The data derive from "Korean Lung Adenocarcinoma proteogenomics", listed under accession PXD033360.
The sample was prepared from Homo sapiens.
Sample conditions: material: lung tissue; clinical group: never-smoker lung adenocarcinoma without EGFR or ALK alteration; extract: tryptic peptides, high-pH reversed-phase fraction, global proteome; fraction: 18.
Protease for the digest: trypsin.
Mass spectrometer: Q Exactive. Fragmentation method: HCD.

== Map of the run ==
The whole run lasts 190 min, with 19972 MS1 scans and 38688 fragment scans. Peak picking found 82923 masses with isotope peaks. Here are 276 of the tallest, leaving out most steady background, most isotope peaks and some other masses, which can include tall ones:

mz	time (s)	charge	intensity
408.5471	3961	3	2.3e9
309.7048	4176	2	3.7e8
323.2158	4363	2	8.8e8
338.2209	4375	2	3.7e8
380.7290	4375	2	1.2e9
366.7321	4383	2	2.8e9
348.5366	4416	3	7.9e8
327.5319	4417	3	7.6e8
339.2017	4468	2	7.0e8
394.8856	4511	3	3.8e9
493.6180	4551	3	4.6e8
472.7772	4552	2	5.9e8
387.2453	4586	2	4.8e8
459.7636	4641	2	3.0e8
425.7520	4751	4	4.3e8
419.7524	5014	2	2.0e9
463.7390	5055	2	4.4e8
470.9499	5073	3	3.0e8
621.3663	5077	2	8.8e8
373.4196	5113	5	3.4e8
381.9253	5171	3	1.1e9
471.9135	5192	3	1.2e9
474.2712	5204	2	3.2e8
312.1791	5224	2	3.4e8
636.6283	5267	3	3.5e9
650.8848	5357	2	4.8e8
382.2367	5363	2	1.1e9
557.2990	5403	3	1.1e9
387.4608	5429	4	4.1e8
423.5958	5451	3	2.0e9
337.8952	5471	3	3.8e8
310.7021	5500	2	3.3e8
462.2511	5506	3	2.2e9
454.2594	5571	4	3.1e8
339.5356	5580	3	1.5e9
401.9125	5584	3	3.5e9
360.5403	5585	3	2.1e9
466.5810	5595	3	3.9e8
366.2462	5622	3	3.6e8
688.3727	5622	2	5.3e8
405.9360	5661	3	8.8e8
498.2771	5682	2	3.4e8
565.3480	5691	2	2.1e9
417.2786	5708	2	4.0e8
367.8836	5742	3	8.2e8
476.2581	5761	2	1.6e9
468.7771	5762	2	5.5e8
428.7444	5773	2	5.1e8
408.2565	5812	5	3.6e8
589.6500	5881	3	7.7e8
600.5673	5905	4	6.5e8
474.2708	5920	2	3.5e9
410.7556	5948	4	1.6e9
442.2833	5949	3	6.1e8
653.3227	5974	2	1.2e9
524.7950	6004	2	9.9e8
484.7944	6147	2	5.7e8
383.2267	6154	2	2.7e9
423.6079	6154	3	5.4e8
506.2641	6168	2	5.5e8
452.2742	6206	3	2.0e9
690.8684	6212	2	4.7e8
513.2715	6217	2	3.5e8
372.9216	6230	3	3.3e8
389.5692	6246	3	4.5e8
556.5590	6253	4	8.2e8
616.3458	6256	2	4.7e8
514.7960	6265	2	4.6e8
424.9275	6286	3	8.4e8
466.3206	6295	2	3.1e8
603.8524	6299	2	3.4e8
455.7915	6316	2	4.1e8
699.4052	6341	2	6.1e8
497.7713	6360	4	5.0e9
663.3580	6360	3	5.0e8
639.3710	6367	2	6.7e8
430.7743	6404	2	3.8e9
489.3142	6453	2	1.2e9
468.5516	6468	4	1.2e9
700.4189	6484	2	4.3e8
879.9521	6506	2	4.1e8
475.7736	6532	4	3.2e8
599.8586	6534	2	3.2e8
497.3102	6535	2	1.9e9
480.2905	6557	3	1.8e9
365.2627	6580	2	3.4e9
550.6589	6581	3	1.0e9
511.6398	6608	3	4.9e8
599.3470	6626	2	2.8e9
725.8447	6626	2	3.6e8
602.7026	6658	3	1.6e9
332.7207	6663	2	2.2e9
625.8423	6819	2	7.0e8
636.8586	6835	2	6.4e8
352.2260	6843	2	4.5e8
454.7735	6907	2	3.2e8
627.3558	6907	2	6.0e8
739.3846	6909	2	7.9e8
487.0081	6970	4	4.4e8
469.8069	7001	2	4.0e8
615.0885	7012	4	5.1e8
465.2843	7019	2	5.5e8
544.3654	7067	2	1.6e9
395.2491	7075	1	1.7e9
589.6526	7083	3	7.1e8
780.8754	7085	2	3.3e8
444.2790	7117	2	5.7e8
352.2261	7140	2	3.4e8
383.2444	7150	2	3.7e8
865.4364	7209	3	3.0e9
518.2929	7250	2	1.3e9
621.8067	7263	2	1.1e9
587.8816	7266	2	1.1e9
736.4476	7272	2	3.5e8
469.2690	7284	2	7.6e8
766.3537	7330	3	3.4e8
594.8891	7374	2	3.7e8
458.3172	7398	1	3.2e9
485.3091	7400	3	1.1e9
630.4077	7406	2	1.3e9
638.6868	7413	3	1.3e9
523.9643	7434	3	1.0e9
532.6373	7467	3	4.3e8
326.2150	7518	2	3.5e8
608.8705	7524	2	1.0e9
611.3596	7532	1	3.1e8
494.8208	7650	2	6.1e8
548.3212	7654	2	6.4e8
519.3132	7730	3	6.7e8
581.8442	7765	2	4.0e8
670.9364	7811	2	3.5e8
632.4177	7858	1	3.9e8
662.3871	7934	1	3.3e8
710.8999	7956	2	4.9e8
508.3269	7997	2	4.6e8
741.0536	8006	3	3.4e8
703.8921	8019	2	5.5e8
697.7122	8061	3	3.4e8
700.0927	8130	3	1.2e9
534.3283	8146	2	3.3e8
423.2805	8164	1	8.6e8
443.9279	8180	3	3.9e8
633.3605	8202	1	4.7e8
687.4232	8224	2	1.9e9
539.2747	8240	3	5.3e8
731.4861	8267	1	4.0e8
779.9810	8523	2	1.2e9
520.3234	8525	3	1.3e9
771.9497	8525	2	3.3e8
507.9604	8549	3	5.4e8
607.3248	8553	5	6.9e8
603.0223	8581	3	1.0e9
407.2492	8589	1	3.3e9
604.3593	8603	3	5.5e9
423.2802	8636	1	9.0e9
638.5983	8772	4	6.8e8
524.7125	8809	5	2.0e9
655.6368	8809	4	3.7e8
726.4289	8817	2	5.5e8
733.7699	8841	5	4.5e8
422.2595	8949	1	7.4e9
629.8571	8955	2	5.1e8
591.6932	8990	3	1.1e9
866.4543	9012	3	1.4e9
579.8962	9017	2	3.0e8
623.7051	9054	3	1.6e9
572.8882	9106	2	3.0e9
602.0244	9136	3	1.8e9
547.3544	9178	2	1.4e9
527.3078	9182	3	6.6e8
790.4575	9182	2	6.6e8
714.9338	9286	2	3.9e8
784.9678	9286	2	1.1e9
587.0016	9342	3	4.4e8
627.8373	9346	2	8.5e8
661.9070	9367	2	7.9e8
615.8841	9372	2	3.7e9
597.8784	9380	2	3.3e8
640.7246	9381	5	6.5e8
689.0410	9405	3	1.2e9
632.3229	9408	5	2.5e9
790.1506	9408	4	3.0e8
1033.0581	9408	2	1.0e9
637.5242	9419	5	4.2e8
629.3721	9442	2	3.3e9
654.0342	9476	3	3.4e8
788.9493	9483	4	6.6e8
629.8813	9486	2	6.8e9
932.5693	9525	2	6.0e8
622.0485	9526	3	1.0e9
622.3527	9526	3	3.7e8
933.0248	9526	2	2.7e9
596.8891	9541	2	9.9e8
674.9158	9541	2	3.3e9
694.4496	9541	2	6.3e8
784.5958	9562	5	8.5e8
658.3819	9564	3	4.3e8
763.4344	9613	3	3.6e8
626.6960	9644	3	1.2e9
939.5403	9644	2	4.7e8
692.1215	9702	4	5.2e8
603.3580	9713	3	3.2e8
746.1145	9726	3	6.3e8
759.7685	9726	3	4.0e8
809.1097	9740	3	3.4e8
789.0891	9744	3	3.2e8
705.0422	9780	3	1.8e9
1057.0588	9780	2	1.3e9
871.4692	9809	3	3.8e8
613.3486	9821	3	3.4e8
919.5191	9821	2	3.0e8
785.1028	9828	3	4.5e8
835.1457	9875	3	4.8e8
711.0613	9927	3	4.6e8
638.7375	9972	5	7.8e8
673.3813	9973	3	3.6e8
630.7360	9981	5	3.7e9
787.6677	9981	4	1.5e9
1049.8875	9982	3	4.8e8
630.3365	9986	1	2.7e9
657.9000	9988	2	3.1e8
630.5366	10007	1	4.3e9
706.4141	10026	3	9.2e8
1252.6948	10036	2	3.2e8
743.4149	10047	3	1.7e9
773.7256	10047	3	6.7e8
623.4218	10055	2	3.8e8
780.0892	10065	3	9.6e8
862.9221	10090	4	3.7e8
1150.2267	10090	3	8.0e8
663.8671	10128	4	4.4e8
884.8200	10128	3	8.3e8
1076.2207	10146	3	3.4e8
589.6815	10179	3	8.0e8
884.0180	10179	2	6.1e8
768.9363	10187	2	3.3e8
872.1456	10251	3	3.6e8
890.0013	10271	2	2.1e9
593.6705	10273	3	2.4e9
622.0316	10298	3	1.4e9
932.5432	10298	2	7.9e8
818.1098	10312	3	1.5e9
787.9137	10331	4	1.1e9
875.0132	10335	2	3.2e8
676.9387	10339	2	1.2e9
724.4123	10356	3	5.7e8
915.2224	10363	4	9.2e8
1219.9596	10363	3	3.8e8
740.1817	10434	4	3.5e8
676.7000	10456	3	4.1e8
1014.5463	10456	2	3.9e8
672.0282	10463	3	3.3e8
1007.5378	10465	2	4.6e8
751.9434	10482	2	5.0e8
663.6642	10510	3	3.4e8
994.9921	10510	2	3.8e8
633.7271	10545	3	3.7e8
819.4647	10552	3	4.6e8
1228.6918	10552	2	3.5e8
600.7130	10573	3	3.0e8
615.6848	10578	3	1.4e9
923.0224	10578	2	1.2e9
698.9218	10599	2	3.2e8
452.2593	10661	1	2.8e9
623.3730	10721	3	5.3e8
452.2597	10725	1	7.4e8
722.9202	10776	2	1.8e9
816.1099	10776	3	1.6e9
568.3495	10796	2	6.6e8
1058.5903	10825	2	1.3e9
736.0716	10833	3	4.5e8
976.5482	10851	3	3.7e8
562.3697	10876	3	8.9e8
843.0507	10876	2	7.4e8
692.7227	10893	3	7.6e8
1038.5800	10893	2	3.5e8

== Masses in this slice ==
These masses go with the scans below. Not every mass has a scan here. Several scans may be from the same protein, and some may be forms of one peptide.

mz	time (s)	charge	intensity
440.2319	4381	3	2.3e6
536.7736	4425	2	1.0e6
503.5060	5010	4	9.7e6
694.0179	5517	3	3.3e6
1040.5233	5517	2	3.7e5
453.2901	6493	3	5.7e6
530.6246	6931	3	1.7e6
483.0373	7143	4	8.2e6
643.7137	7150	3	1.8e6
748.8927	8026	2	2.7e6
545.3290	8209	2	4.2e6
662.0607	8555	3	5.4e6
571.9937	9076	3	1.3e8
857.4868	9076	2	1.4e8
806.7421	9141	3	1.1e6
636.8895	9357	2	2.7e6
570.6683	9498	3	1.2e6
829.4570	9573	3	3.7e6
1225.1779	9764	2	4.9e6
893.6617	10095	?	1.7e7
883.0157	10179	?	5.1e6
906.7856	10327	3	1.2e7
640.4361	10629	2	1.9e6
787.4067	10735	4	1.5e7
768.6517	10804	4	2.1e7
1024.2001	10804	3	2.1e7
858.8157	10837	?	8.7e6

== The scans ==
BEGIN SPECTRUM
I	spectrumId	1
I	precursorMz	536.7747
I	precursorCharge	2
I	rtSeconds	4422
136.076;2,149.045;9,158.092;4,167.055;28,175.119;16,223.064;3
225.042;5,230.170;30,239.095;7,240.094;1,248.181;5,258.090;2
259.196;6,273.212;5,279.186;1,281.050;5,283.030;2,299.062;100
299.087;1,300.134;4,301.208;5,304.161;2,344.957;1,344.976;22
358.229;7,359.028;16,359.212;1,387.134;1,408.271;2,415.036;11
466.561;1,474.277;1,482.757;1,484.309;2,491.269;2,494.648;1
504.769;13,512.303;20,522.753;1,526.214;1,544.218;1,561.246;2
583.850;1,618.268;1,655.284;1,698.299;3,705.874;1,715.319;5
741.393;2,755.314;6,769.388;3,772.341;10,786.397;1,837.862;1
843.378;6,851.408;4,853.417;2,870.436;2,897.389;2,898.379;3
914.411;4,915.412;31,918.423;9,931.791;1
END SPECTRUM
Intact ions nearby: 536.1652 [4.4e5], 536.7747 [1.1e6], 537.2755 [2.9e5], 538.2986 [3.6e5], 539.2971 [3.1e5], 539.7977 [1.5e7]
Suggested sequence: (tmt)-AGPGPC(cam)ER - 0.99
Matched peaks: 158.092 -> y1-NH3 | 175.119 -> y1 | 230.170 -> tag ion | 273.212 -> a1 | 301.208 -> b1 | 304.161 -> y2 | 358.229 -> b2 | 484.309 -> a4 | 512.303 -> b4 | 544.218 -> y4-NH3 | 561.246 -> y4 | 618.268 -> y5 | 698.299 -> y6-NH3 | 715.319 -> y6 | 741.393 -> a6 | 755.314 -> y7-NH3 | 769.388 -> b6 | 772.341 -> y7

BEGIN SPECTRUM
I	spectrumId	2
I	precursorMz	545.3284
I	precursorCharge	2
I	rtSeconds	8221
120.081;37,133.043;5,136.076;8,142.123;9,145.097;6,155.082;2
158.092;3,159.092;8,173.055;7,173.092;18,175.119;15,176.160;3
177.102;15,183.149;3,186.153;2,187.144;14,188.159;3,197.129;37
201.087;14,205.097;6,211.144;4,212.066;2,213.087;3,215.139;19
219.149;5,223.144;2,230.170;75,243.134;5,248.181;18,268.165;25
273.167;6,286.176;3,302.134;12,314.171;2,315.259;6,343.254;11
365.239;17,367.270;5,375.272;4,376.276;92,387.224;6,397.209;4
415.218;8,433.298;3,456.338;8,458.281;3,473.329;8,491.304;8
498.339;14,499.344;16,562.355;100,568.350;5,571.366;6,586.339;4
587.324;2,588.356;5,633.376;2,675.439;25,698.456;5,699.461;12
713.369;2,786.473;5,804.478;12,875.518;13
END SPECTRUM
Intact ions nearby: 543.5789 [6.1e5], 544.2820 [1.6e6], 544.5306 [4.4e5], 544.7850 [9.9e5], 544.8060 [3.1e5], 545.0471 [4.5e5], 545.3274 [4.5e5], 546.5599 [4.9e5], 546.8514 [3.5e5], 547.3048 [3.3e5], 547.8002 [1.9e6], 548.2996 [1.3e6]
Suggested sequence: LTAEIWK(tmt) - 0.98
Matched peaks: 145.097 -> internal-TA-CO | 155.082 -> internal-TA-H2O | 159.092 -> immonium W | 173.092 -> internal-TA | 187.144 -> a2 | 197.129 -> b2-H2O | 201.087 -> internal-AE | 215.139 -> b2 | 230.170 -> tag ion | 243.134 -> internal-EI | 268.165 -> b3-H2O | 286.176 -> b3 | 302.134 -> internal-TAE | 314.171 -> internal-AEI | 376.276 -> y1 | 387.224 -> a4 | 397.209 -> b4-H2O | 415.218 -> b4 | 562.355 -> y2 | 675.439 -> y3 | 786.473 -> y4-H2O | 804.478 -> y4 | 875.518 -> y5

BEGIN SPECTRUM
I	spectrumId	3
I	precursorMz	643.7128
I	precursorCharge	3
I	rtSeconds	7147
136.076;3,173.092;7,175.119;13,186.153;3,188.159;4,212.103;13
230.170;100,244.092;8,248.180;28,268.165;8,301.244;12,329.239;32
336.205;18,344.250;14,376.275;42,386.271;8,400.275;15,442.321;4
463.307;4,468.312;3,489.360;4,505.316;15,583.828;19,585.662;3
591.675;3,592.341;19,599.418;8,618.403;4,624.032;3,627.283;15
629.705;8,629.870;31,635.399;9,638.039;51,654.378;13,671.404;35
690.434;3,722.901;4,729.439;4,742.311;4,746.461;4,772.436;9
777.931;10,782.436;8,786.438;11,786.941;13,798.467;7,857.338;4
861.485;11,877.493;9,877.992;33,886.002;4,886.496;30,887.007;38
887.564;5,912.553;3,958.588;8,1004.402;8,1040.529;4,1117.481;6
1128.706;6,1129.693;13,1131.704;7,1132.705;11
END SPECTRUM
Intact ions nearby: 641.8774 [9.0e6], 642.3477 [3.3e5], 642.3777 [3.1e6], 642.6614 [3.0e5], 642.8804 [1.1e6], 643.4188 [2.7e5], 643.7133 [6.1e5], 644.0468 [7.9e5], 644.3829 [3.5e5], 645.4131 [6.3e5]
Suggested sequence: (tmt)-RVADQLRDQLEK(tmt) - 0.99
Matched peaks: 230.170 -> tag ion | 336.205 -> b4++ | 376.275 -> y1 | 386.271 -> b1 | 468.312 -> b2-NH3 | 505.316 -> y2 | 583.828 -> b8-NH3++ | 592.341 -> b8++ | 618.403 -> y3 | 629.870 -> y8++ | 638.039 -> prec-NH3+++ | 654.378 -> b4-NH3 | 671.404 -> b4 | 722.901 -> y10++ | 729.439 -> y4-NH3 | 746.461 -> y4 | 772.436 -> y11++ | 782.436 -> b5-NH3 | 861.485 -> y5 | 912.553 -> b6

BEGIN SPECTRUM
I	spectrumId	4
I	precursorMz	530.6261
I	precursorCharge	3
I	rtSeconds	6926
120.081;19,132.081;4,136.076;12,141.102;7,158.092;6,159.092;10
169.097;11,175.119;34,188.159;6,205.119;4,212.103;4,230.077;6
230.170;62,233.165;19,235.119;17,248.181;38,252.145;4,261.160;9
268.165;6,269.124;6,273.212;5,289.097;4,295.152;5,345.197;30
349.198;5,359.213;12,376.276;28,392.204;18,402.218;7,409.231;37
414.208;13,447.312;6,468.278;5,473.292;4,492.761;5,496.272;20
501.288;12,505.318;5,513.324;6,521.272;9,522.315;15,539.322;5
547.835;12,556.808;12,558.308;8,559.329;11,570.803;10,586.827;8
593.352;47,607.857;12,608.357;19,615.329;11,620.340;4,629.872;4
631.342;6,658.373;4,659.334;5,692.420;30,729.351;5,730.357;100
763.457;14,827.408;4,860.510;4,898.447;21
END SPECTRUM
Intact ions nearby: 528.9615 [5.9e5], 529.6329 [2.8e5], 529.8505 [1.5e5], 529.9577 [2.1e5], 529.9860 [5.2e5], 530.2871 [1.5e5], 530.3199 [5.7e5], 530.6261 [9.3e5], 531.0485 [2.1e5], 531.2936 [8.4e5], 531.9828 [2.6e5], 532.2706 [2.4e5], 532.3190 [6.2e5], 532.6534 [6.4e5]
Suggested sequence: (tmt)-DGVGGDPAVALPHR - 0.99
Matched peaks: 141.102 -> internal-PA-CO | 158.092 -> y1-NH3 | 169.097 -> internal-PA | 175.119 -> y1 | 205.119 -> y3++ | 230.077 -> internal-GGD | 230.170 -> tag ion | 235.119 -> internal-PH | 268.165 -> internal-PAV | 295.152 -> y2-NH3 | 345.197 -> b1 | 392.204 -> y3-NH3 | 402.218 -> b2 | 409.231 -> y3 | 473.292 -> a3 | 501.288 -> b3 | 522.315 -> y4 | 558.308 -> b4 | 593.352 -> y5 | 615.329 -> b5 | 692.420 -> y6 | 730.357 -> b6 | 763.457 -> y7 | 827.408 -> b7 | 860.510 -> y8 | 898.447 -> b8

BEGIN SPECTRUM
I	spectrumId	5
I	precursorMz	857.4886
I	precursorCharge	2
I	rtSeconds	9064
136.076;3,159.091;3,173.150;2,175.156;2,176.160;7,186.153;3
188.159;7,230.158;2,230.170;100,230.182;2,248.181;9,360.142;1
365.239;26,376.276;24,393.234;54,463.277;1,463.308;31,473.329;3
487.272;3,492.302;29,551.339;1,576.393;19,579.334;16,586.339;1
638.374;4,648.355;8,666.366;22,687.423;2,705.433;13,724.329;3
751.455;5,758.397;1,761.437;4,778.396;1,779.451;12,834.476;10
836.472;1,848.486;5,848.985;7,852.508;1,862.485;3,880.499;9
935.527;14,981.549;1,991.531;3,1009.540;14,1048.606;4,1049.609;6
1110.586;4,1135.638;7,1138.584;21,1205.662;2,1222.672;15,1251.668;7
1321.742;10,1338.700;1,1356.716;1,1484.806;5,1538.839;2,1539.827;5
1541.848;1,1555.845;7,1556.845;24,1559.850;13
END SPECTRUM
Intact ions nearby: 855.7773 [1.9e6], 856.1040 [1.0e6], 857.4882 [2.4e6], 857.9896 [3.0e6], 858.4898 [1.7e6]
Suggested sequence: (tmt)-YVSSLTEEISK(tmt) - 0.99
Matched peaks: 136.076 -> immonium Y | 230.170 -> tag ion | 360.142 -> internal-TEE | 365.239 -> a1 | 376.276 -> y1 | 393.234 -> b1 | 463.308 -> y2 | 492.302 -> b2 | 551.339 -> a3 | 576.393 -> y3 | 579.334 -> b3 | 638.374 -> a4 | 648.355 -> b4-H2O | 666.366 -> b4 | 687.423 -> y4-H2O | 705.433 -> y4 | 751.455 -> a5 | 761.437 -> b5-H2O | 779.451 -> b5 | 834.476 -> y5 | 848.486 -> prec-H2O++ | 848.985 -> prec-H2O++ 13C | 852.508 -> a6 | 862.485 -> b6-H2O | 880.499 -> b6 | 935.527 -> y6 | 981.549 -> a7 | 991.531 -> b7-H2O | 1009.540 -> b7 | 1048.606 -> y7 | 1049.609 -> y7 13C | 1110.586 -> a8 | 1135.638 -> y8 | 1138.584 -> b8 | 1222.672 -> y9 | 1251.668 -> b9 | 1321.742 -> y10 | 1338.700 -> b10

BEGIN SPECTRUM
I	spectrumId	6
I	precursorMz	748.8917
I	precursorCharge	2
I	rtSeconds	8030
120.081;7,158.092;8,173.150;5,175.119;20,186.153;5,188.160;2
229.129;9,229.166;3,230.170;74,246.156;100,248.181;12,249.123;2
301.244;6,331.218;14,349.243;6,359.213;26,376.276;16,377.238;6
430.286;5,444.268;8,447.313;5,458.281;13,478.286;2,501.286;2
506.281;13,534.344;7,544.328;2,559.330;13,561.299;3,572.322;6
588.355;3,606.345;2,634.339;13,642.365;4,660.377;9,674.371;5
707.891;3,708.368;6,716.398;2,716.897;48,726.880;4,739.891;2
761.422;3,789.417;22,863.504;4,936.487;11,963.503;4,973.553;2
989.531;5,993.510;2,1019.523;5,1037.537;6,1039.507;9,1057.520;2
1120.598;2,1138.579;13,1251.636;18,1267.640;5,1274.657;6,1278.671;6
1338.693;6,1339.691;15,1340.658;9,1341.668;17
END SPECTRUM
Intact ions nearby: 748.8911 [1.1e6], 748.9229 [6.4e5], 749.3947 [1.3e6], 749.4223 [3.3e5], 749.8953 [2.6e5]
Suggested sequence: (tmt)-EVTTEFTVDAR - 0.99
Matched peaks: 120.081 -> immonium F | 158.092 -> y1-NH3 | 175.119 -> y1 | 229.129 -> y2-NH3 | 230.170 -> tag ion | 246.156 -> y2 | 249.123 -> internal-FT | 331.218 -> a1 | 359.213 -> b1 | 430.286 -> a2 | 458.281 -> b2 | 559.330 -> b3 | 561.299 -> y5 | 642.365 -> b4-H2O | 660.377 -> b4 | 708.368 -> y6 | 739.891 -> prec-H2O++ | 761.422 -> a5 | 789.417 -> b5 | 936.487 -> b6 | 1019.523 -> b7-H2O | 1037.537 -> b7 | 1039.507 -> y9 | 1138.579 -> y10 | 1251.636 -> b9
Probably mixed in: (tmt)-FEQLSESAK(tmt) [z=2] - 376.276 -> y1 | 447.313 -> y2 | 506.281 -> b2 | 534.344 -> y3 | 634.339 -> b3 | 863.504 -> y6 | 963.503 -> b6 | 1120.598 -> y8

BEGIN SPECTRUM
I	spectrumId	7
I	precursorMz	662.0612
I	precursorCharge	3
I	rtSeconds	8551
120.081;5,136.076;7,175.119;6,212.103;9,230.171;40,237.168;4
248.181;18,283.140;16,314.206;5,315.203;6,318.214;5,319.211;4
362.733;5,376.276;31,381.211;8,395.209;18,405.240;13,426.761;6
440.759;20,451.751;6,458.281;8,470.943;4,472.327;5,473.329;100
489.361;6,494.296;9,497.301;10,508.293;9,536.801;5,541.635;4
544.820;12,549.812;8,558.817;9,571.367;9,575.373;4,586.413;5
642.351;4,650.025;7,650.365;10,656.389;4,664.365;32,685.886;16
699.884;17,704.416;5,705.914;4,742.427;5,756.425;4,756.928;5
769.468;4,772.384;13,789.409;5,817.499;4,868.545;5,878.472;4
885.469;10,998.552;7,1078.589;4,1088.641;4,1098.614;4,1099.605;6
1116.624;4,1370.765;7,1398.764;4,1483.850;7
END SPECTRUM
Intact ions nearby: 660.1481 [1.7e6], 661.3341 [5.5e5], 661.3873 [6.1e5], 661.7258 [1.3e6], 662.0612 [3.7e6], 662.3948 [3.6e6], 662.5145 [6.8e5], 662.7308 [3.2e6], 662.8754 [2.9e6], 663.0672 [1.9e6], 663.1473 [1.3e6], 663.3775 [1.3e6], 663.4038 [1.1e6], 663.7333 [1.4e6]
Suggested sequence: (tmt)-Q(-nh3)RYEILTPNAIPK(tmt) - 0.70
Matched peaks: 136.076 -> immonium Y | 212.103 -> internal-PN | 230.171 -> tag ion | 237.168 -> y2++ | 283.140 -> internal-PNA | 376.276 -> y1 | 395.209 -> b4++ | 451.751 -> b5++ | 473.329 -> y2 | 497.301 -> b2 | 508.293 -> b6++ | 549.812 -> b7-H2O++ | 558.817 -> b7++ | 586.413 -> y3 | 642.351 -> b3-H2O | 656.389 -> prec-NH3+++ | 664.365 -> b9++ | 699.884 -> b10++ | 756.425 -> b11++ | 756.928 -> b11++ 13C | 772.384 -> b4-NH3 | 789.409 -> b4 | 868.545 -> y6 | 885.469 -> b5-NH3 | 998.552 -> b6-NH3 | 1098.614 -> b7-H2O | 1099.605 -> b7-NH3 | 1116.624 -> b7 | 1370.765 -> a10 | 1398.764 -> b10

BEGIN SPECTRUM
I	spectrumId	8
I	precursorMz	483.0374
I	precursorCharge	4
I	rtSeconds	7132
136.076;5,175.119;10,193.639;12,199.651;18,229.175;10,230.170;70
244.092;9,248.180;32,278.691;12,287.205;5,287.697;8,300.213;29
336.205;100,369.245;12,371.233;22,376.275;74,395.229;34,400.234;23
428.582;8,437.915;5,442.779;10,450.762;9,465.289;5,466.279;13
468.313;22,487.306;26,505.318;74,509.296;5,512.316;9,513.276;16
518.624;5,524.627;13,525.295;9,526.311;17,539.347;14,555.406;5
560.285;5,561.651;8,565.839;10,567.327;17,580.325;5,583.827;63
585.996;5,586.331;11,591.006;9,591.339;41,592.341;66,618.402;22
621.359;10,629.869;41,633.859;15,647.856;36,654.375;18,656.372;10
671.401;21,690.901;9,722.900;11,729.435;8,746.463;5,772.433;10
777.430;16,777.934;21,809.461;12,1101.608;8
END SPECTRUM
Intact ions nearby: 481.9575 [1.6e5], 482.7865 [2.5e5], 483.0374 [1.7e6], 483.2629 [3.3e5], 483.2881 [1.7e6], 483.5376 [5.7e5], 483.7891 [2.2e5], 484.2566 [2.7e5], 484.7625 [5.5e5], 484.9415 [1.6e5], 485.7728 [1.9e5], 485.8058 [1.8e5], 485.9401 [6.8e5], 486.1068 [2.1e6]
Same neutral mass as scan 3, in a different charge state and at about the same time. Shared peaks include scan 3's b8++, y1, y2, y3, y4, y8++, y10++ and y11++.
Suggested sequence: (tmt)-RVADQLRDQLEK(tmt) - 0.99
Matched peaks: 193.639 -> b1++ | 230.170 -> tag ion | 244.092 -> internal-DQ | 278.691 -> b3++ | 336.205 -> b4++ | 376.275 -> y1 | 395.229 -> b8+++ | 400.234 -> b5++ | 437.915 -> b9+++ | 468.313 -> b2-NH3 | 487.306 -> y2-H2O | 505.318 -> y2 | 509.296 -> y6++ | 513.276 -> internal-DQLR | 518.624 -> b11+++ | 526.311 -> b7-NH3++ | 539.347 -> b3-NH3 | 565.839 -> y7++ | 583.827 -> b8-NH3++ | 592.341 -> b8++ | 618.402 -> y3 | 621.359 -> y8-NH3++ | 629.869 -> y8++ | 647.856 -> b9-NH3++ | 654.375 -> b4-NH3 | 656.372 -> b9++ | 671.401 -> b4 | 722.900 -> y10++ | 729.435 -> y4-NH3 | 746.463 -> y4 | 772.433 -> y11++ | 777.430 -> b11++ | 777.934 -> b11++ 13C

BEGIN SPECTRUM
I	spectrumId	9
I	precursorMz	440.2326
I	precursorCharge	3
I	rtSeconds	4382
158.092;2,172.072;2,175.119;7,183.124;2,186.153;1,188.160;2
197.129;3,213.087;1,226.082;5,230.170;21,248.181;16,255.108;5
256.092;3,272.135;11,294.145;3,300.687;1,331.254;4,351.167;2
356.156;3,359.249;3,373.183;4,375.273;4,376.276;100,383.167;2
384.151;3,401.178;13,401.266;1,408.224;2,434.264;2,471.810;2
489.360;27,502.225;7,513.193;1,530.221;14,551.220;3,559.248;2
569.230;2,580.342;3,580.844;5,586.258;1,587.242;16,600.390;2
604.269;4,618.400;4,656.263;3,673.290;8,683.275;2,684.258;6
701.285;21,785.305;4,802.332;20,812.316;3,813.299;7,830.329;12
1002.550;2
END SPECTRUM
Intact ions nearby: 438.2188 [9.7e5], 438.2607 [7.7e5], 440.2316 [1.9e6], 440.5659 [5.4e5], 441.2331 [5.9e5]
Suggested sequence: RDEEGNEIK(tmt) - 0.99
Matched peaks: 172.072 -> internal-GN | 230.170 -> tag ion | 255.108 -> b2-NH3 | 272.135 -> b2 | 359.249 -> y1-NH3 | 373.183 -> a3 | 376.276 -> y1 | 383.167 -> b3-H2O | 384.151 -> b3-NH3 | 401.178 -> b3 | 489.360 -> y2 | 502.225 -> a4 | 513.193 -> b4-NH3 | 530.221 -> b4 | 559.248 -> a5 | 569.230 -> b5-H2O | 587.242 -> b5 | 600.390 -> y3-H2O | 618.400 -> y3 | 673.290 -> a6 | 683.275 -> b6-H2O | 684.258 -> b6-NH3 | 701.285 -> b6 | 802.332 -> a7 | 812.316 -> b7-H2O | 813.299 -> b7-NH3 | 830.329 -> b7

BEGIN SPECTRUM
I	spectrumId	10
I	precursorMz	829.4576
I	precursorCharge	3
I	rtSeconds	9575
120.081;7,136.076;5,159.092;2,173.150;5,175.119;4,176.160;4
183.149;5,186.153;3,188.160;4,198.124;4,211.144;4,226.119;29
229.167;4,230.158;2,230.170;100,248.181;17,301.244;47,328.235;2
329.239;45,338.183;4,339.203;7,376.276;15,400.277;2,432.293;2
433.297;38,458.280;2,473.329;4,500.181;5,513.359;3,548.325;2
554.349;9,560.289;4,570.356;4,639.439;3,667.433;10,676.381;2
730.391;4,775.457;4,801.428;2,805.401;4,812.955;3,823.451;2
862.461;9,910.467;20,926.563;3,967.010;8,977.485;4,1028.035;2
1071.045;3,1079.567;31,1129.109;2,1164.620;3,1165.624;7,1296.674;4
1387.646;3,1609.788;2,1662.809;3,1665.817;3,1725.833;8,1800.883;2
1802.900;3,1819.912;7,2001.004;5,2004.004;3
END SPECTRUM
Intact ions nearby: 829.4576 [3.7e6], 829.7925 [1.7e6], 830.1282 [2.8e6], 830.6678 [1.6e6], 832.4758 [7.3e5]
Suggested sequence: (tmt)-VPQLPITNFNRDWQDGK(tmt) - 0.99
Matched peaks: 120.081 -> immonium F | 159.092 -> immonium W | 183.149 -> internal-LP-CO | 198.124 -> internal-PQ-CO | 211.144 -> internal-LP | 226.119 -> internal-PQ | 230.170 -> tag ion | 301.244 -> a1 | 329.239 -> b1 | 339.203 -> internal-PQL | 376.276 -> y1 | 433.297 -> y2 | 548.325 -> y3 | 554.349 -> b3 | 639.439 -> a4 | 667.433 -> b4 | 676.381 -> y4 | 805.401 -> y11++ | 812.955 -> b12++ | 823.451 -> prec-H2O+++ | 862.461 -> y5 | 910.467 -> y13++ | 967.010 -> y14++ | 977.485 -> y6 | 1071.045 -> y16-NH3++ | 1079.567 -> y16++ | 1609.788 -> y11 | 1802.900 -> y13-NH3

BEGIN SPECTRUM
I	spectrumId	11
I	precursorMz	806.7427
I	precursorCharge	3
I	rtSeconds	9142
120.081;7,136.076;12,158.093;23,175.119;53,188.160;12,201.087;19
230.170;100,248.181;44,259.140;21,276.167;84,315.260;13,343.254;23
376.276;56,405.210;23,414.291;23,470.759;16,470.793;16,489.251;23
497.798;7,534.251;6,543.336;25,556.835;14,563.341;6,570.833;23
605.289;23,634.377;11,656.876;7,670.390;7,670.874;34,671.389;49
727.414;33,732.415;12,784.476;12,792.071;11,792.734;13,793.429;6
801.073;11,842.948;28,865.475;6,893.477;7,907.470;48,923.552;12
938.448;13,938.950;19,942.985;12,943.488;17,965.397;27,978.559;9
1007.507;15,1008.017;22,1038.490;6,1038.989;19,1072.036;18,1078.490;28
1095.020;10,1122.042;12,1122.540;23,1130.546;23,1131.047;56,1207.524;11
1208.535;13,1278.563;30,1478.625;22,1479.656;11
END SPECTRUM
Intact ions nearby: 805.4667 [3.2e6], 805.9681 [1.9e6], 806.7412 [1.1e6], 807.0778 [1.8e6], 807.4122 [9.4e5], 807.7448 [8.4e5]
Suggested sequence: (tmt)-LAEQLRAEAELC(cam)AEAEETR - 0.99
Matched peaks: 158.093 -> y1-NH3 | 175.119 -> y1 | 201.087 -> internal-AE | 230.170 -> tag ion | 259.140 -> y2-NH3 | 276.167 -> y2 | 315.260 -> a1 | 343.254 -> b1 | 405.210 -> y3 | 414.291 -> b2 | 470.793 -> b6++ | 497.798 -> b7-NH3++ | 534.251 -> y4 | 543.336 -> b3 | 570.833 -> b8++ | 605.289 -> y5 | 670.874 -> b10++ | 671.389 -> b4 | 727.414 -> b11++ | 784.476 -> b5 | 801.073 -> prec-NH3+++ | 842.948 -> b13++ | 907.470 -> b14++ | 923.552 -> b6-NH3 | 938.448 -> y16++ | 938.950 -> y16++ 13C | 942.985 -> b15++ | 943.488 -> b15++ 13C | 965.397 -> y8 | 1007.507 -> b16++ | 1008.017 -> b16++ 13C | 1038.490 -> y18++ | 1072.036 -> b17++ | 1078.490 -> y9 | 1207.524 -> y10 | 1208.535 -> y10 13C | 1278.563 -> y11

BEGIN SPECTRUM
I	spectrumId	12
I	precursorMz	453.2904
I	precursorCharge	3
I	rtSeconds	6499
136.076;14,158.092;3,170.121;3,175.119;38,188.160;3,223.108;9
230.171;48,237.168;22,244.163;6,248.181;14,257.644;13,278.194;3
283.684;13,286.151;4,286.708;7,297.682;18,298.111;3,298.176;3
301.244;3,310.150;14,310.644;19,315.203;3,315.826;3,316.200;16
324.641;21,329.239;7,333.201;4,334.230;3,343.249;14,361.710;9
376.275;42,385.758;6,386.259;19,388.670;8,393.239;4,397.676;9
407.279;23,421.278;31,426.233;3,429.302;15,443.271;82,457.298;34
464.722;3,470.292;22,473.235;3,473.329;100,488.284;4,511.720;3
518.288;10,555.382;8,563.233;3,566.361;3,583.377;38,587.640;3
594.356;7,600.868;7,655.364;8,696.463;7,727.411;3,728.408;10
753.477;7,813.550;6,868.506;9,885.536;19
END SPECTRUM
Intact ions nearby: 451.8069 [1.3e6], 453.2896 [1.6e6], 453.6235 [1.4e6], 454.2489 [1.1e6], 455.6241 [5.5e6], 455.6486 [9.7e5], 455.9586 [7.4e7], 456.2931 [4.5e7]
Suggested sequence: (tmt)-RTLLGDPK(tmt) - 0.95
Matched peaks: 230.171 -> tag ion | 237.168 -> y2++ | 244.163 -> b2++ | 376.275 -> y1 | 385.758 -> b5++ | 443.271 -> b6++ | 470.292 -> b2-NH3 | 473.329 -> y2 | 583.377 -> b3-NH3 | 696.463 -> b4-NH3 | 753.477 -> b5-NH3 | 868.506 -> b6-NH3 | 885.536 -> b6

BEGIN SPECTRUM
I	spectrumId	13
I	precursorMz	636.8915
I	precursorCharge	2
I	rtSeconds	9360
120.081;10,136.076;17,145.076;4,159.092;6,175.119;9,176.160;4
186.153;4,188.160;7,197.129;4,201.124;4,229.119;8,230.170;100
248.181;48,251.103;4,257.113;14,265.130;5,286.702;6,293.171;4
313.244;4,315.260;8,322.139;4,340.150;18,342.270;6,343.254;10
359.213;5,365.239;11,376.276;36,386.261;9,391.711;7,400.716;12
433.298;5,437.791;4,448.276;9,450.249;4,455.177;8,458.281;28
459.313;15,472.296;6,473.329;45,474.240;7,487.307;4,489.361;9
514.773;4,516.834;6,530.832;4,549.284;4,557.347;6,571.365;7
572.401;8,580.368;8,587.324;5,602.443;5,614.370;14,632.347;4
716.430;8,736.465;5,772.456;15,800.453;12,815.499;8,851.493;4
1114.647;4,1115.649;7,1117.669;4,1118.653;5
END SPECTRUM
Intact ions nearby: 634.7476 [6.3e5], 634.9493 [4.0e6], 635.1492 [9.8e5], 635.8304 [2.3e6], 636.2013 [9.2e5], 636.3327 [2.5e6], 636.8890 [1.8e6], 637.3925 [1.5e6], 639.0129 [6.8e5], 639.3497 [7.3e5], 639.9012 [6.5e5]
Suggested sequence: (tmt)-LDVGWPK(tmt) - 0.99
Matched peaks: 159.092 -> immonium W | 230.170 -> tag ion | 315.260 -> a1 | 343.254 -> b1 | 376.276 -> y1 | 458.281 -> b2 | 473.329 -> y2 | 557.347 -> b3 | 614.370 -> b4 | 716.430 -> y4 | 772.456 -> a5 | 800.453 -> b5 | 815.499 -> y5

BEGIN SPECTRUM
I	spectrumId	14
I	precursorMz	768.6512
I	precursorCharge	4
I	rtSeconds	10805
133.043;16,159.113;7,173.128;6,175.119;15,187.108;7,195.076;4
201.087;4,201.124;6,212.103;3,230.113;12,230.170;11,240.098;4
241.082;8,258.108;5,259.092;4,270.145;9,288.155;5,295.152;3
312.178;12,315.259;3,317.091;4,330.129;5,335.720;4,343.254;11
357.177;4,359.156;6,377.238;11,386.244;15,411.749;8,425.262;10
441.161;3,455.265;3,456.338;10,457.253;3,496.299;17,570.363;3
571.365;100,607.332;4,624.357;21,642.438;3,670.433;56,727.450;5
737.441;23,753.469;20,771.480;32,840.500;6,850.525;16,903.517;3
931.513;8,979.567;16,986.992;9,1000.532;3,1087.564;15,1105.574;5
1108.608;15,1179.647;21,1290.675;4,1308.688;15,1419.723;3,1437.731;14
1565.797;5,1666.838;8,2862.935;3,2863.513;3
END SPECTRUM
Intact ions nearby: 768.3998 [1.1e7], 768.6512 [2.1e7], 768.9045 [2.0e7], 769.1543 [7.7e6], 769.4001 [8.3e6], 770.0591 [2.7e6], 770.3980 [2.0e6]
Suggested sequence: (tmt)-LLDVTC(cam)SSLSVTQEEAEELLQALHR as its M+1 isotope - 0.99
Matched peaks: 133.043 -> immonium C(cam) | 159.113 -> internal-SV-CO | 173.128 -> internal-VT-CO | 175.119 -> y1 | 187.108 -> internal-SV | 201.087 -> internal-EA | 201.124 -> internal-VT | 212.103 -> internal-TQ-H2O | 230.113 -> internal-TQ | 230.170 -> tag ion | 240.098 -> internal-QE-H2O | 241.082 -> internal-EE-H2O | 258.108 -> internal-QE | 259.092 -> internal-EE | 270.145 -> internal-SSL-H2O | 288.155 -> internal-SSL | 295.152 -> y2-NH3 | 312.178 -> y2 | 315.259 -> a1 | 330.129 -> internal-EEA | 343.254 -> b1 | 359.156 -> internal-TQE | 425.262 -> y3 | 456.338 -> b2 | 496.299 -> y4 | 571.365 -> b3 | 607.332 -> y5-NH3 | 624.357 -> y5 | 642.438 -> a4 | 670.433 -> b4 | 737.441 -> y6 | 753.469 -> b5-H2O | 771.480 -> b5 | 850.525 -> y7 | 903.517 -> a6 | 931.513 -> b6 | 979.567 -> y8 | 1000.532 -> b7-H2O | 1087.564 -> b8-H2O | 1105.574 -> b8 | 1108.608 -> y9 | 1179.647 -> y10 | 1290.675 -> y11-H2O | 1308.688 -> y11 | 1419.723 -> y12-H2O | 1437.731 -> y12 | 1565.797 -> y13 | 1666.838 -> y14

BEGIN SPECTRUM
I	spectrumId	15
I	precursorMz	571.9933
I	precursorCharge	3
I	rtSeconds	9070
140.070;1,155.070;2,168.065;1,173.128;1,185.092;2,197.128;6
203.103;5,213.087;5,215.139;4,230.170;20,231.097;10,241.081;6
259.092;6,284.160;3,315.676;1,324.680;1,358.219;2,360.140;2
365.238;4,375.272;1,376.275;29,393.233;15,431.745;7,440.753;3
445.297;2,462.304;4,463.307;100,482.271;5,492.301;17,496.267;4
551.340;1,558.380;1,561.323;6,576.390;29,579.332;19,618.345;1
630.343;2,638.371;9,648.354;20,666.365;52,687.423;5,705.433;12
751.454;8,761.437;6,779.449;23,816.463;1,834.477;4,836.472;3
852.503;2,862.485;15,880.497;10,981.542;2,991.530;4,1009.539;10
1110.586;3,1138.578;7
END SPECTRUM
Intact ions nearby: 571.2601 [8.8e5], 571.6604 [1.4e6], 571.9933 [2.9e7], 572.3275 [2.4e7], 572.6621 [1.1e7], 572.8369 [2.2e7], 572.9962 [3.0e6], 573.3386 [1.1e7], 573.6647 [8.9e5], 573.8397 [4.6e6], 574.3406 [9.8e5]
Same neutral mass as scan 5, in a different charge state and at about the same time. Recurring here: scan 5's b6, b7, b8, y1, y2, y3, y4 and y5.
Suggested sequence: (tmt)-YVSSLTEEISK(tmt) - 0.99
Matched peaks: 197.128 -> internal-LT-H2O | 203.103 -> internal-TE-CO | 213.087 -> internal-TE-H2O | 215.139 -> internal-LT | 230.170 -> tag ion | 231.097 -> internal-TE | 241.081 -> internal-EE-H2O | 259.092 -> internal-EE | 360.140 -> internal-TEE | 365.238 -> a1 | 376.275 -> y1 | 393.233 -> b1 | 445.297 -> y2-H2O | 463.307 -> y2 | 492.301 -> b2 | 551.340 -> a3 | 558.380 -> y3-H2O | 561.323 -> b3-H2O | 576.390 -> y3 | 579.332 -> b3 | 638.371 -> a4 | 648.354 -> b4-H2O | 666.365 -> b4 | 687.423 -> y4-H2O | 705.433 -> y4 | 751.454 -> a5 | 761.437 -> b5-H2O | 779.449 -> b5 | 816.463 -> y5-H2O | 834.477 -> y5 | 852.503 -> a6 | 862.485 -> b6-H2O | 880.497 -> b6 | 981.542 -> a7 | 991.530 -> b7-H2O | 1009.539 -> b7 | 1110.586 -> a8 | 1138.578 -> b8

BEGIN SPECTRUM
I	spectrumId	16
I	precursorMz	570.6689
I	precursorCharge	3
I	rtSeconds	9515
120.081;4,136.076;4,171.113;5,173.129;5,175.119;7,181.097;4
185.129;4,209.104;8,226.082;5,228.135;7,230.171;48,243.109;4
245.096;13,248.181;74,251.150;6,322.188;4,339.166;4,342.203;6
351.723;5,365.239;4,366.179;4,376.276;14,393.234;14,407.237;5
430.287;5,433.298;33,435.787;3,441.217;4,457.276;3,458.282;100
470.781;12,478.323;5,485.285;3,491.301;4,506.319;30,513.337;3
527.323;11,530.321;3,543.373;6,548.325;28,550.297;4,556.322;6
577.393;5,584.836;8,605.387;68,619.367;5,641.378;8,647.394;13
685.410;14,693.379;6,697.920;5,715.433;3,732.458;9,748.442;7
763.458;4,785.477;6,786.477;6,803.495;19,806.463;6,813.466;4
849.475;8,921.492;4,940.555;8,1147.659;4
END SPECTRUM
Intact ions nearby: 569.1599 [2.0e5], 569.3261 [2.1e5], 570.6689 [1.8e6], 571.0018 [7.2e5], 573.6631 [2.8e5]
Suggested sequence: (tmt)-YIVPM(ox)LTVDGK(tmt) - 0.99
Matched peaks: 136.076 -> immonium Y | 230.171 -> tag ion | 365.239 -> a1 | 376.276 -> y1 | 393.234 -> b1 | 433.298 -> y2 | 478.323 -> a2 | 506.319 -> b2 | 548.325 -> y3 | 577.393 -> a3 | 605.387 -> b3 | 647.394 -> y4 | 748.442 -> y5 | 785.477 -> b5-CH4SO | 849.475 -> b5

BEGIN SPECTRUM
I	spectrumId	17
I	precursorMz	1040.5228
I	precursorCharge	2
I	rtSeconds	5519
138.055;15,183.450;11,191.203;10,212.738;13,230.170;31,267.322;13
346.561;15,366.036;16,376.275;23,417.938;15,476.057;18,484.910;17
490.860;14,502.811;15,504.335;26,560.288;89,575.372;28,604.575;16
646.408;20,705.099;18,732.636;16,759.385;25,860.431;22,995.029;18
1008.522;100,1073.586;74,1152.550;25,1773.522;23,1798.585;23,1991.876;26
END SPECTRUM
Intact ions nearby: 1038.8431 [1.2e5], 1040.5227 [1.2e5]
Suggested sequence: (tmt)-NTDQATM(ox)PDNTAAQK(tmt) - 0.99
Matched peaks: 230.170 -> tag ion | 376.275 -> y1 | 504.335 -> y2 | 560.288 -> b3 | 575.372 -> y3 | 646.408 -> y4 | 759.385 -> b5 | 860.431 -> b6 | 1008.522 -> prec-CH4SO++ | 1073.586 -> y8

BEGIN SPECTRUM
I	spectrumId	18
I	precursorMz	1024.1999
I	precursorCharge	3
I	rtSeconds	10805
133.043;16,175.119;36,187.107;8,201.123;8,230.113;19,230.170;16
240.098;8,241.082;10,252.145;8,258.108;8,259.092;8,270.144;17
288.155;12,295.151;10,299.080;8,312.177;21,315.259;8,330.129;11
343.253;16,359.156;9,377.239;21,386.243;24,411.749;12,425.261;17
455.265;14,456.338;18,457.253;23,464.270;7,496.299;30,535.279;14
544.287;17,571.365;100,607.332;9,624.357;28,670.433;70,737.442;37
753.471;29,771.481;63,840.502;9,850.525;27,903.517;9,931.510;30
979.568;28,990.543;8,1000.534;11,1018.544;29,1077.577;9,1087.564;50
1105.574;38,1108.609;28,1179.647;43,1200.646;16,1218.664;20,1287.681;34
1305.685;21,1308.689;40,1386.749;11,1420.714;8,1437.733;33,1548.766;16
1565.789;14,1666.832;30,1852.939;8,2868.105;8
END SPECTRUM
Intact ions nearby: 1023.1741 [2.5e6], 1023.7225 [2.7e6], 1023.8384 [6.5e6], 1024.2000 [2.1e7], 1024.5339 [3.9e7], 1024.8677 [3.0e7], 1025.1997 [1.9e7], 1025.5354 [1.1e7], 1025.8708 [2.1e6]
Suggested sequence: (tmt)-LLDVTC(cam)SSLSVTQEEAEELLQALHR - 0.99
Matched peaks: 133.043 -> immonium C(cam) | 175.119 -> y1 | 187.107 -> internal-SV | 201.123 -> internal-VT | 230.113 -> internal-TQ | 230.170 -> tag ion | 240.098 -> internal-QE-H2O | 241.082 -> internal-EE-H2O | 258.108 -> internal-QE | 259.092 -> internal-EE | 270.144 -> internal-SSL-H2O | 288.155 -> internal-SSL | 295.151 -> y2-NH3 | 312.177 -> y2 | 315.259 -> a1 | 330.129 -> internal-EEA | 343.253 -> b1 | 359.156 -> internal-TQE | 425.261 -> y3 | 456.338 -> b2 | 496.299 -> y4 | 571.365 -> b3 | 607.332 -> y5-NH3 | 624.357 -> y5 | 670.433 -> b4 | 737.442 -> y6 | 753.471 -> b5-H2O | 771.481 -> b5 | 850.525 -> y7 | 903.517 -> a6 | 931.510 -> b6 | 979.568 -> y8 | 990.543 -> a7 | 1000.534 -> b7-H2O | 1018.544 -> b7 | 1077.577 -> a8 | 1087.564 -> b8-H2O | 1105.574 -> b8 | 1108.609 -> y9 | 1179.647 -> y10 | 1200.646 -> b9-H2O | 1218.664 -> b9 | 1287.681 -> b10-H2O | 1305.685 -> b10 | 1308.689 -> y11 | 1386.749 -> b11-H2O | 1420.714 -> y12-NH3 | 1437.733 -> y12 | 1548.766 -> y13-NH3 | 1565.789 -> y13 | 1666.832 -> y14 | 1852.939 -> y16

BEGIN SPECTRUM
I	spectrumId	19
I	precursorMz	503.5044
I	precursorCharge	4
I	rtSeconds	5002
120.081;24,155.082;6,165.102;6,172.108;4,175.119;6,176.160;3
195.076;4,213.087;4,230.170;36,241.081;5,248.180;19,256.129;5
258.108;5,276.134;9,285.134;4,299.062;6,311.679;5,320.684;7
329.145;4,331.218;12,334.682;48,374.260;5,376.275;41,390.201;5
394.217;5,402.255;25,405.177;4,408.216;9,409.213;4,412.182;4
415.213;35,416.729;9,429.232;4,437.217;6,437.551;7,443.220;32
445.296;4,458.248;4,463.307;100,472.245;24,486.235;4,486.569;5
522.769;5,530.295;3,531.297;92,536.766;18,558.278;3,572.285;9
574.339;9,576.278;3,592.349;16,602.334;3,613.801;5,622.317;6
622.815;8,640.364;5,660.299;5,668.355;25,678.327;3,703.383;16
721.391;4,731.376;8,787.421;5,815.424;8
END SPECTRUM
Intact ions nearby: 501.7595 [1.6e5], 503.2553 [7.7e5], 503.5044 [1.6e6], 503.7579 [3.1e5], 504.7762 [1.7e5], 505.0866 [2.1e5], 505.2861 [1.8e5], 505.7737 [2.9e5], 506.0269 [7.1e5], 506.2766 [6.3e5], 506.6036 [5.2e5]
Suggested sequence: (tmt)-TAEHFQEAM(ox)EESK(tmt) - 0.90
Matched peaks: 120.081 -> immonium F | 230.170 -> tag ion | 258.108 -> internal-QE | 276.134 -> internal-FQ | 285.134 -> internal-HF | 329.145 -> internal-QEA | 331.218 -> b1 | 334.682 -> b4++ | 374.260 -> a2 | 376.275 -> y1 | 402.255 -> b2 | 405.177 -> internal-FQE | 408.216 -> b5++ | 445.296 -> y2-H2O | 463.307 -> y2 | 472.245 -> b6++ | 531.297 -> b3 | 536.766 -> b7++ | 572.285 -> b8++ | 574.339 -> y3-H2O | 592.349 -> y3 | 640.364 -> a4 | 668.355 -> b4 | 703.383 -> y4-H2O | 721.391 -> y4 | 815.424 -> b5

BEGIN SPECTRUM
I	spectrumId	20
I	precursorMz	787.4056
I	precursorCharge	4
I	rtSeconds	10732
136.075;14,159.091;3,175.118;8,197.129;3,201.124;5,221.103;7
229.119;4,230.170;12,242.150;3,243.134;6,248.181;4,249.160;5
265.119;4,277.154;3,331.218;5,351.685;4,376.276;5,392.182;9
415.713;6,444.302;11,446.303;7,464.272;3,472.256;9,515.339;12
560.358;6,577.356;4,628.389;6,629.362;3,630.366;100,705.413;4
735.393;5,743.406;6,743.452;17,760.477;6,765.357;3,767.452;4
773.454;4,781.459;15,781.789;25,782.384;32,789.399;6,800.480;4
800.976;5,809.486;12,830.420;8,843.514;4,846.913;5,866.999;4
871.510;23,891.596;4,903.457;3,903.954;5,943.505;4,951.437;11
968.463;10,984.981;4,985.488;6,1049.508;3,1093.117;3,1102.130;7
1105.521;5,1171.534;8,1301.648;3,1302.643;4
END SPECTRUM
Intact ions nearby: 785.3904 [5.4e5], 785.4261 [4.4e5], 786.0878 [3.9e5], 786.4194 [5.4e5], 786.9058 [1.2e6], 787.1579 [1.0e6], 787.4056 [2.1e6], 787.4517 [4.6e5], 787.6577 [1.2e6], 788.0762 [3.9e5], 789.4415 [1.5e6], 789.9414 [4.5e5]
Suggested sequence: (tmt)-TLADLQLEYLDLYLM(ox)HWPYAFER as its M+1 isotope - 0.90
Matched peaks: 136.075 -> immonium Y | 159.091 -> immonium W | 175.118 -> y1 | 201.124 -> internal-DL-CO | 229.119 -> internal-DL | 230.170 -> tag ion | 242.150 -> internal-LQ | 243.134 -> internal-LE | 249.160 -> internal-YL-CO | 277.154 -> internal-YL | 331.218 -> b1 | 392.182 -> internal-YLD | 444.302 -> b2 | 515.339 -> b3 | 630.366 -> b4 | 743.452 -> b5 | 765.357 -> y6-NH3 | 782.384 -> y6 | 843.514 -> a6 | 871.510 -> b6 | 951.437 -> y7-NH3 | 968.463 -> y7 | 1105.521 -> y8 | 1301.648 -> y10-CH4SO | 1302.643 -> y10-CH4SO 13C

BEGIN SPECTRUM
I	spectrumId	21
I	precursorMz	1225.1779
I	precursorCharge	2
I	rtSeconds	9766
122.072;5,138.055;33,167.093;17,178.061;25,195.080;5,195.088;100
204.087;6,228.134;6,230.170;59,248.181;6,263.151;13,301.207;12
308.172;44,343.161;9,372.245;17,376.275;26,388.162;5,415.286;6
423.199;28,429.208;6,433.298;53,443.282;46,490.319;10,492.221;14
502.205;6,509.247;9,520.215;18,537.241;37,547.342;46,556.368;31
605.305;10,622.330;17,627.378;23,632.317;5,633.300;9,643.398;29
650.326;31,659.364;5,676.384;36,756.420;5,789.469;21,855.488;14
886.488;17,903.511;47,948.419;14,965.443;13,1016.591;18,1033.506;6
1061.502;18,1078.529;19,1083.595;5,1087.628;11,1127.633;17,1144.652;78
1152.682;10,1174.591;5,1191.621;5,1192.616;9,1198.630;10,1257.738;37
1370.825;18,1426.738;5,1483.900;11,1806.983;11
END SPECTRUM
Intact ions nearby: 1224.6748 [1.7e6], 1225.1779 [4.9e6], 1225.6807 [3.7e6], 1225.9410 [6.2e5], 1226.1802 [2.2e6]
Suggested sequence: (tmt)-AAALSPLGIEVDIDVEHGGK(tmt) - 0.90
Matched peaks: 230.170 -> tag ion | 301.207 -> b1 | 372.245 -> b2 | 376.275 -> y1 | 415.286 -> a3 | 423.199 -> internal-VEHG | 433.298 -> y2 | 443.282 -> b3 | 490.319 -> y3 | 556.368 -> b4 | 627.378 -> y4 | 643.398 -> b5 | 756.420 -> y5 | 855.488 -> y6 | 1083.595 -> y8 | 1152.682 -> b10 | 1198.630 -> y9 | 1426.738 -> y11 | 1806.983 -> y15

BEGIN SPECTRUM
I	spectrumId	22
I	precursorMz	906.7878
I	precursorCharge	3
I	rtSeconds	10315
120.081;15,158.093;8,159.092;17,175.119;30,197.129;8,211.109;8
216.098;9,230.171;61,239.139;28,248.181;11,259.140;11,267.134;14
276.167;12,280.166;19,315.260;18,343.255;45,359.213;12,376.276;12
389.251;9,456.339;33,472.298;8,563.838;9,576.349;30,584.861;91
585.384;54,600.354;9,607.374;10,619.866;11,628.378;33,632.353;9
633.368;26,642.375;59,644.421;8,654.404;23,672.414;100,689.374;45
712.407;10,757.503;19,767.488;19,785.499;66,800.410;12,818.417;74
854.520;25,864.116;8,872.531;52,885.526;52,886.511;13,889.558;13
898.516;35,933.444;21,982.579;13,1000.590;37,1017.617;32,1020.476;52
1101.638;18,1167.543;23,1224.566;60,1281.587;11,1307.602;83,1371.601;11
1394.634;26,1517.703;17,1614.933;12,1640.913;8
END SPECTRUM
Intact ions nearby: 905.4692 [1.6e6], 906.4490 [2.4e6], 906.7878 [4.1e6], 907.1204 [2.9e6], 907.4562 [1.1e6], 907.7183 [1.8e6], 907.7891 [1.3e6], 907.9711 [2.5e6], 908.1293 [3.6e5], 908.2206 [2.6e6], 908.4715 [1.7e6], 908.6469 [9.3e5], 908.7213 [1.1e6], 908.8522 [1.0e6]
Suggested sequence: (tmt)-LIESLSQM(ox)LSM(ox)GFSDEGGWLTR - 0.90
Matched peaks: 120.081 -> immonium F | 158.093 -> y1-NH3 | 159.092 -> immonium W | 175.119 -> y1 | 216.098 -> internal-SQ | 230.171 -> tag ion | 259.140 -> y2-NH3 | 276.167 -> y2 | 315.260 -> a1 | 343.255 -> b1 | 389.251 -> y3 | 456.339 -> b2 | 585.384 -> b3 | 632.353 -> y5 | 644.421 -> a4 | 654.404 -> b4-H2O | 672.414 -> b4 | 689.374 -> y6 | 757.503 -> a5 | 767.488 -> b5-H2O | 785.499 -> b5 | 800.410 -> y7-H2O | 818.417 -> y7 | 854.520 -> b6-H2O | 872.531 -> b6 | 933.444 -> y8 | 982.579 -> b7-H2O | 1000.590 -> b7 | 1020.476 -> y9 | 1167.543 -> y10 | 1224.566 -> y11 | 1307.602 -> y12-CH4SO | 1371.601 -> y12 | 1394.634 -> y13-CH4SO

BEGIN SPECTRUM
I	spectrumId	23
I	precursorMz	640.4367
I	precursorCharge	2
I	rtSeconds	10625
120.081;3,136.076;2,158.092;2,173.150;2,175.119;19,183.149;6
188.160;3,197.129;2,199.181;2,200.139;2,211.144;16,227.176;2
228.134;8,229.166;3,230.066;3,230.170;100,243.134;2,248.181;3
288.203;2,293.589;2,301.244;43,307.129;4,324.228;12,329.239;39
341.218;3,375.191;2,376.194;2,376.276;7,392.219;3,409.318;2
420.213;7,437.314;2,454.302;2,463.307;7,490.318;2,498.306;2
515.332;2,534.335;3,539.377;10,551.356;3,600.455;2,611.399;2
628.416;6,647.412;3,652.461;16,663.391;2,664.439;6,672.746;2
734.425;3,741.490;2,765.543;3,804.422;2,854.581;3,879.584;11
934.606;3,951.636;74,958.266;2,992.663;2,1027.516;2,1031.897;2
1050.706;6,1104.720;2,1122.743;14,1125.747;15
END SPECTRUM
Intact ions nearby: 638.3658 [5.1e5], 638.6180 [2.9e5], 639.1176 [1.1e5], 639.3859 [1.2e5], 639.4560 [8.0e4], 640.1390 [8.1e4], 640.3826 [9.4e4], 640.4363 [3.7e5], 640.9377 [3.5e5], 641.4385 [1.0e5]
Suggested sequence: (tmt)-VPLILNLIR - 0.99
Matched peaks: 158.092 -> y1-NH3 | 175.119 -> y1 | 183.149 -> internal-PL-CO | 199.181 -> internal-LI-CO | 200.139 -> internal-LN-CO | 211.144 -> internal-PL | 227.176 -> internal-LI | 228.134 -> internal-LN | 230.170 -> tag ion | 288.203 -> y2 | 301.244 -> a1 | 324.228 -> internal-PLI | 329.239 -> b1 | 341.218 -> internal-ILN | 437.314 -> internal-PLIL | 454.302 -> internal-LILN | 498.306 -> y4-NH3 | 515.332 -> y4 | 539.377 -> b3 | 551.356 -> internal-PLILN | 628.416 -> y5 | 652.461 -> b4 | 664.439 -> internal-PLILNL | 741.490 -> y6 | 765.543 -> b5 | 854.581 -> y7 | 879.584 -> b6 | 934.606 -> y8-NH3 | 951.636 -> y8 | 992.663 -> b7

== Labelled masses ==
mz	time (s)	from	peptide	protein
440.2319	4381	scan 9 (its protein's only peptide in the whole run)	RDEEGNEIK(tmt)	LEO1 (rests on one peptide)
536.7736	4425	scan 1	(tmt)-AGPGPC(cam)ER	SQSTM1
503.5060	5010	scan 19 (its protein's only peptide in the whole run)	(tmt)-TAEHFQEAM(ox)EESK(tmt)	SDF4 (rests on one peptide)
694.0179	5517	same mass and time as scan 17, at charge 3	(tmt)-NTDQATM(ox)PDNTAAQK(tmt)	MYH14
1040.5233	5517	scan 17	(tmt)-NTDQATM(ox)PDNTAAQK(tmt)	MYH14
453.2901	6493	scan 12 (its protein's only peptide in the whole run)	(tmt)-RTLLGDPK(tmt)	GGT1 (or a close relative) (rests on one peptide)
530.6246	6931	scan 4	(tmt)-DGVGGDPAVALPHR	LMAN1
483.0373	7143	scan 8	(tmt)-RVADQLRDQLEK(tmt)	MYH14
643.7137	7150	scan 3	(tmt)-RVADQLRDQLEK(tmt)	MYH14
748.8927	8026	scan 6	(tmt)-EVTTEFTVDAR	FLNC
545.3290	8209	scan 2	LTAEIWK(tmt)	MYH14
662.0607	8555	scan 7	(tmt)-Q(-nh3)RYEILTPNAIPK(tmt) (uncertain)	MYH14 (or a close relative), if the peptide is right
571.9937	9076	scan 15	(tmt)-YVSSLTEEISK(tmt)	LMAN1
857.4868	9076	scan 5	(tmt)-YVSSLTEEISK(tmt)	LMAN1
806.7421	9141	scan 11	(tmt)-LAEQLRAEAELC(cam)AEAEETR	MYH14
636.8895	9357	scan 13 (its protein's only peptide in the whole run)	(tmt)-LDVGWPK(tmt)	NHLRC3 (rests on one peptide)
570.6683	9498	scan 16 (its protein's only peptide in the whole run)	(tmt)-YIVPM(ox)LTVDGK(tmt)	AKR1A1 (rests on one peptide)
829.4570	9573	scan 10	(tmt)-VPQLPITNFNRDWQDGK(tmt)	FLNC
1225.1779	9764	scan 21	(tmt)-AAALSPLGIEVDIDVEHGGK(tmt)	SQSTM1
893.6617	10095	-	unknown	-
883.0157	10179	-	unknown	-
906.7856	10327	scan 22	(tmt)-LIESLSQM(ox)LSM(ox)GFSDEGGWLTR	SQSTM1
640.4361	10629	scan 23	(tmt)-VPLILNLIR	MED1
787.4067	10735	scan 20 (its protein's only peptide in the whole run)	(tmt)-TLADLQLEYLDLYLM(ox)HWPYAFER as its M+1 isotope	AKR1A1 (rests on one peptide)
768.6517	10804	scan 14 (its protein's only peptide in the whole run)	(tmt)-LLDVTC(cam)SSLSVTQEEAEELLQALHR as its M+1 isotope	COMMD9 (rests on one peptide)
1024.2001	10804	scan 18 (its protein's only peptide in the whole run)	(tmt)-LLDVTC(cam)SSLSVTQEEAEELLQALHR	COMMD9 (rests on one peptide)
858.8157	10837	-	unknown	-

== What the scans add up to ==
- Scans 1, 21 and 22: 3 peptides of Sequestosome-1 (SQSTM1, Q13501). These scans cover residues 39-46, 245-264 and 394-415 of its 440 residues.
- Scans 2, 3, 8, 11 and 17: 4 peptides of Myosin-14 (MYH14, Q7Z406). These scans cover residues 385-399, 633-639, 909-927 and 1880-1891 of its 1995 residues. Scan 7 may belong here too.
- Scans 4, 5 and 15: 2 peptides of Protein ERGIC-53 (LMAN1, P49257). These scans cover residues 31-44 and 362-372 of its 510 residues.
- Scans 6 and 10: 2 peptides of Filamin-C (FLNC, Q14315). These scans cover residues 173-189 and 1268-1278 of its 2725 residues.
- Scans 16 and 20: 2 peptides of Aldo-keto reductase family 1 member A1 (AKR1A1, P14550). These scans cover residues 98-120 and 298-308 of its 325 residues.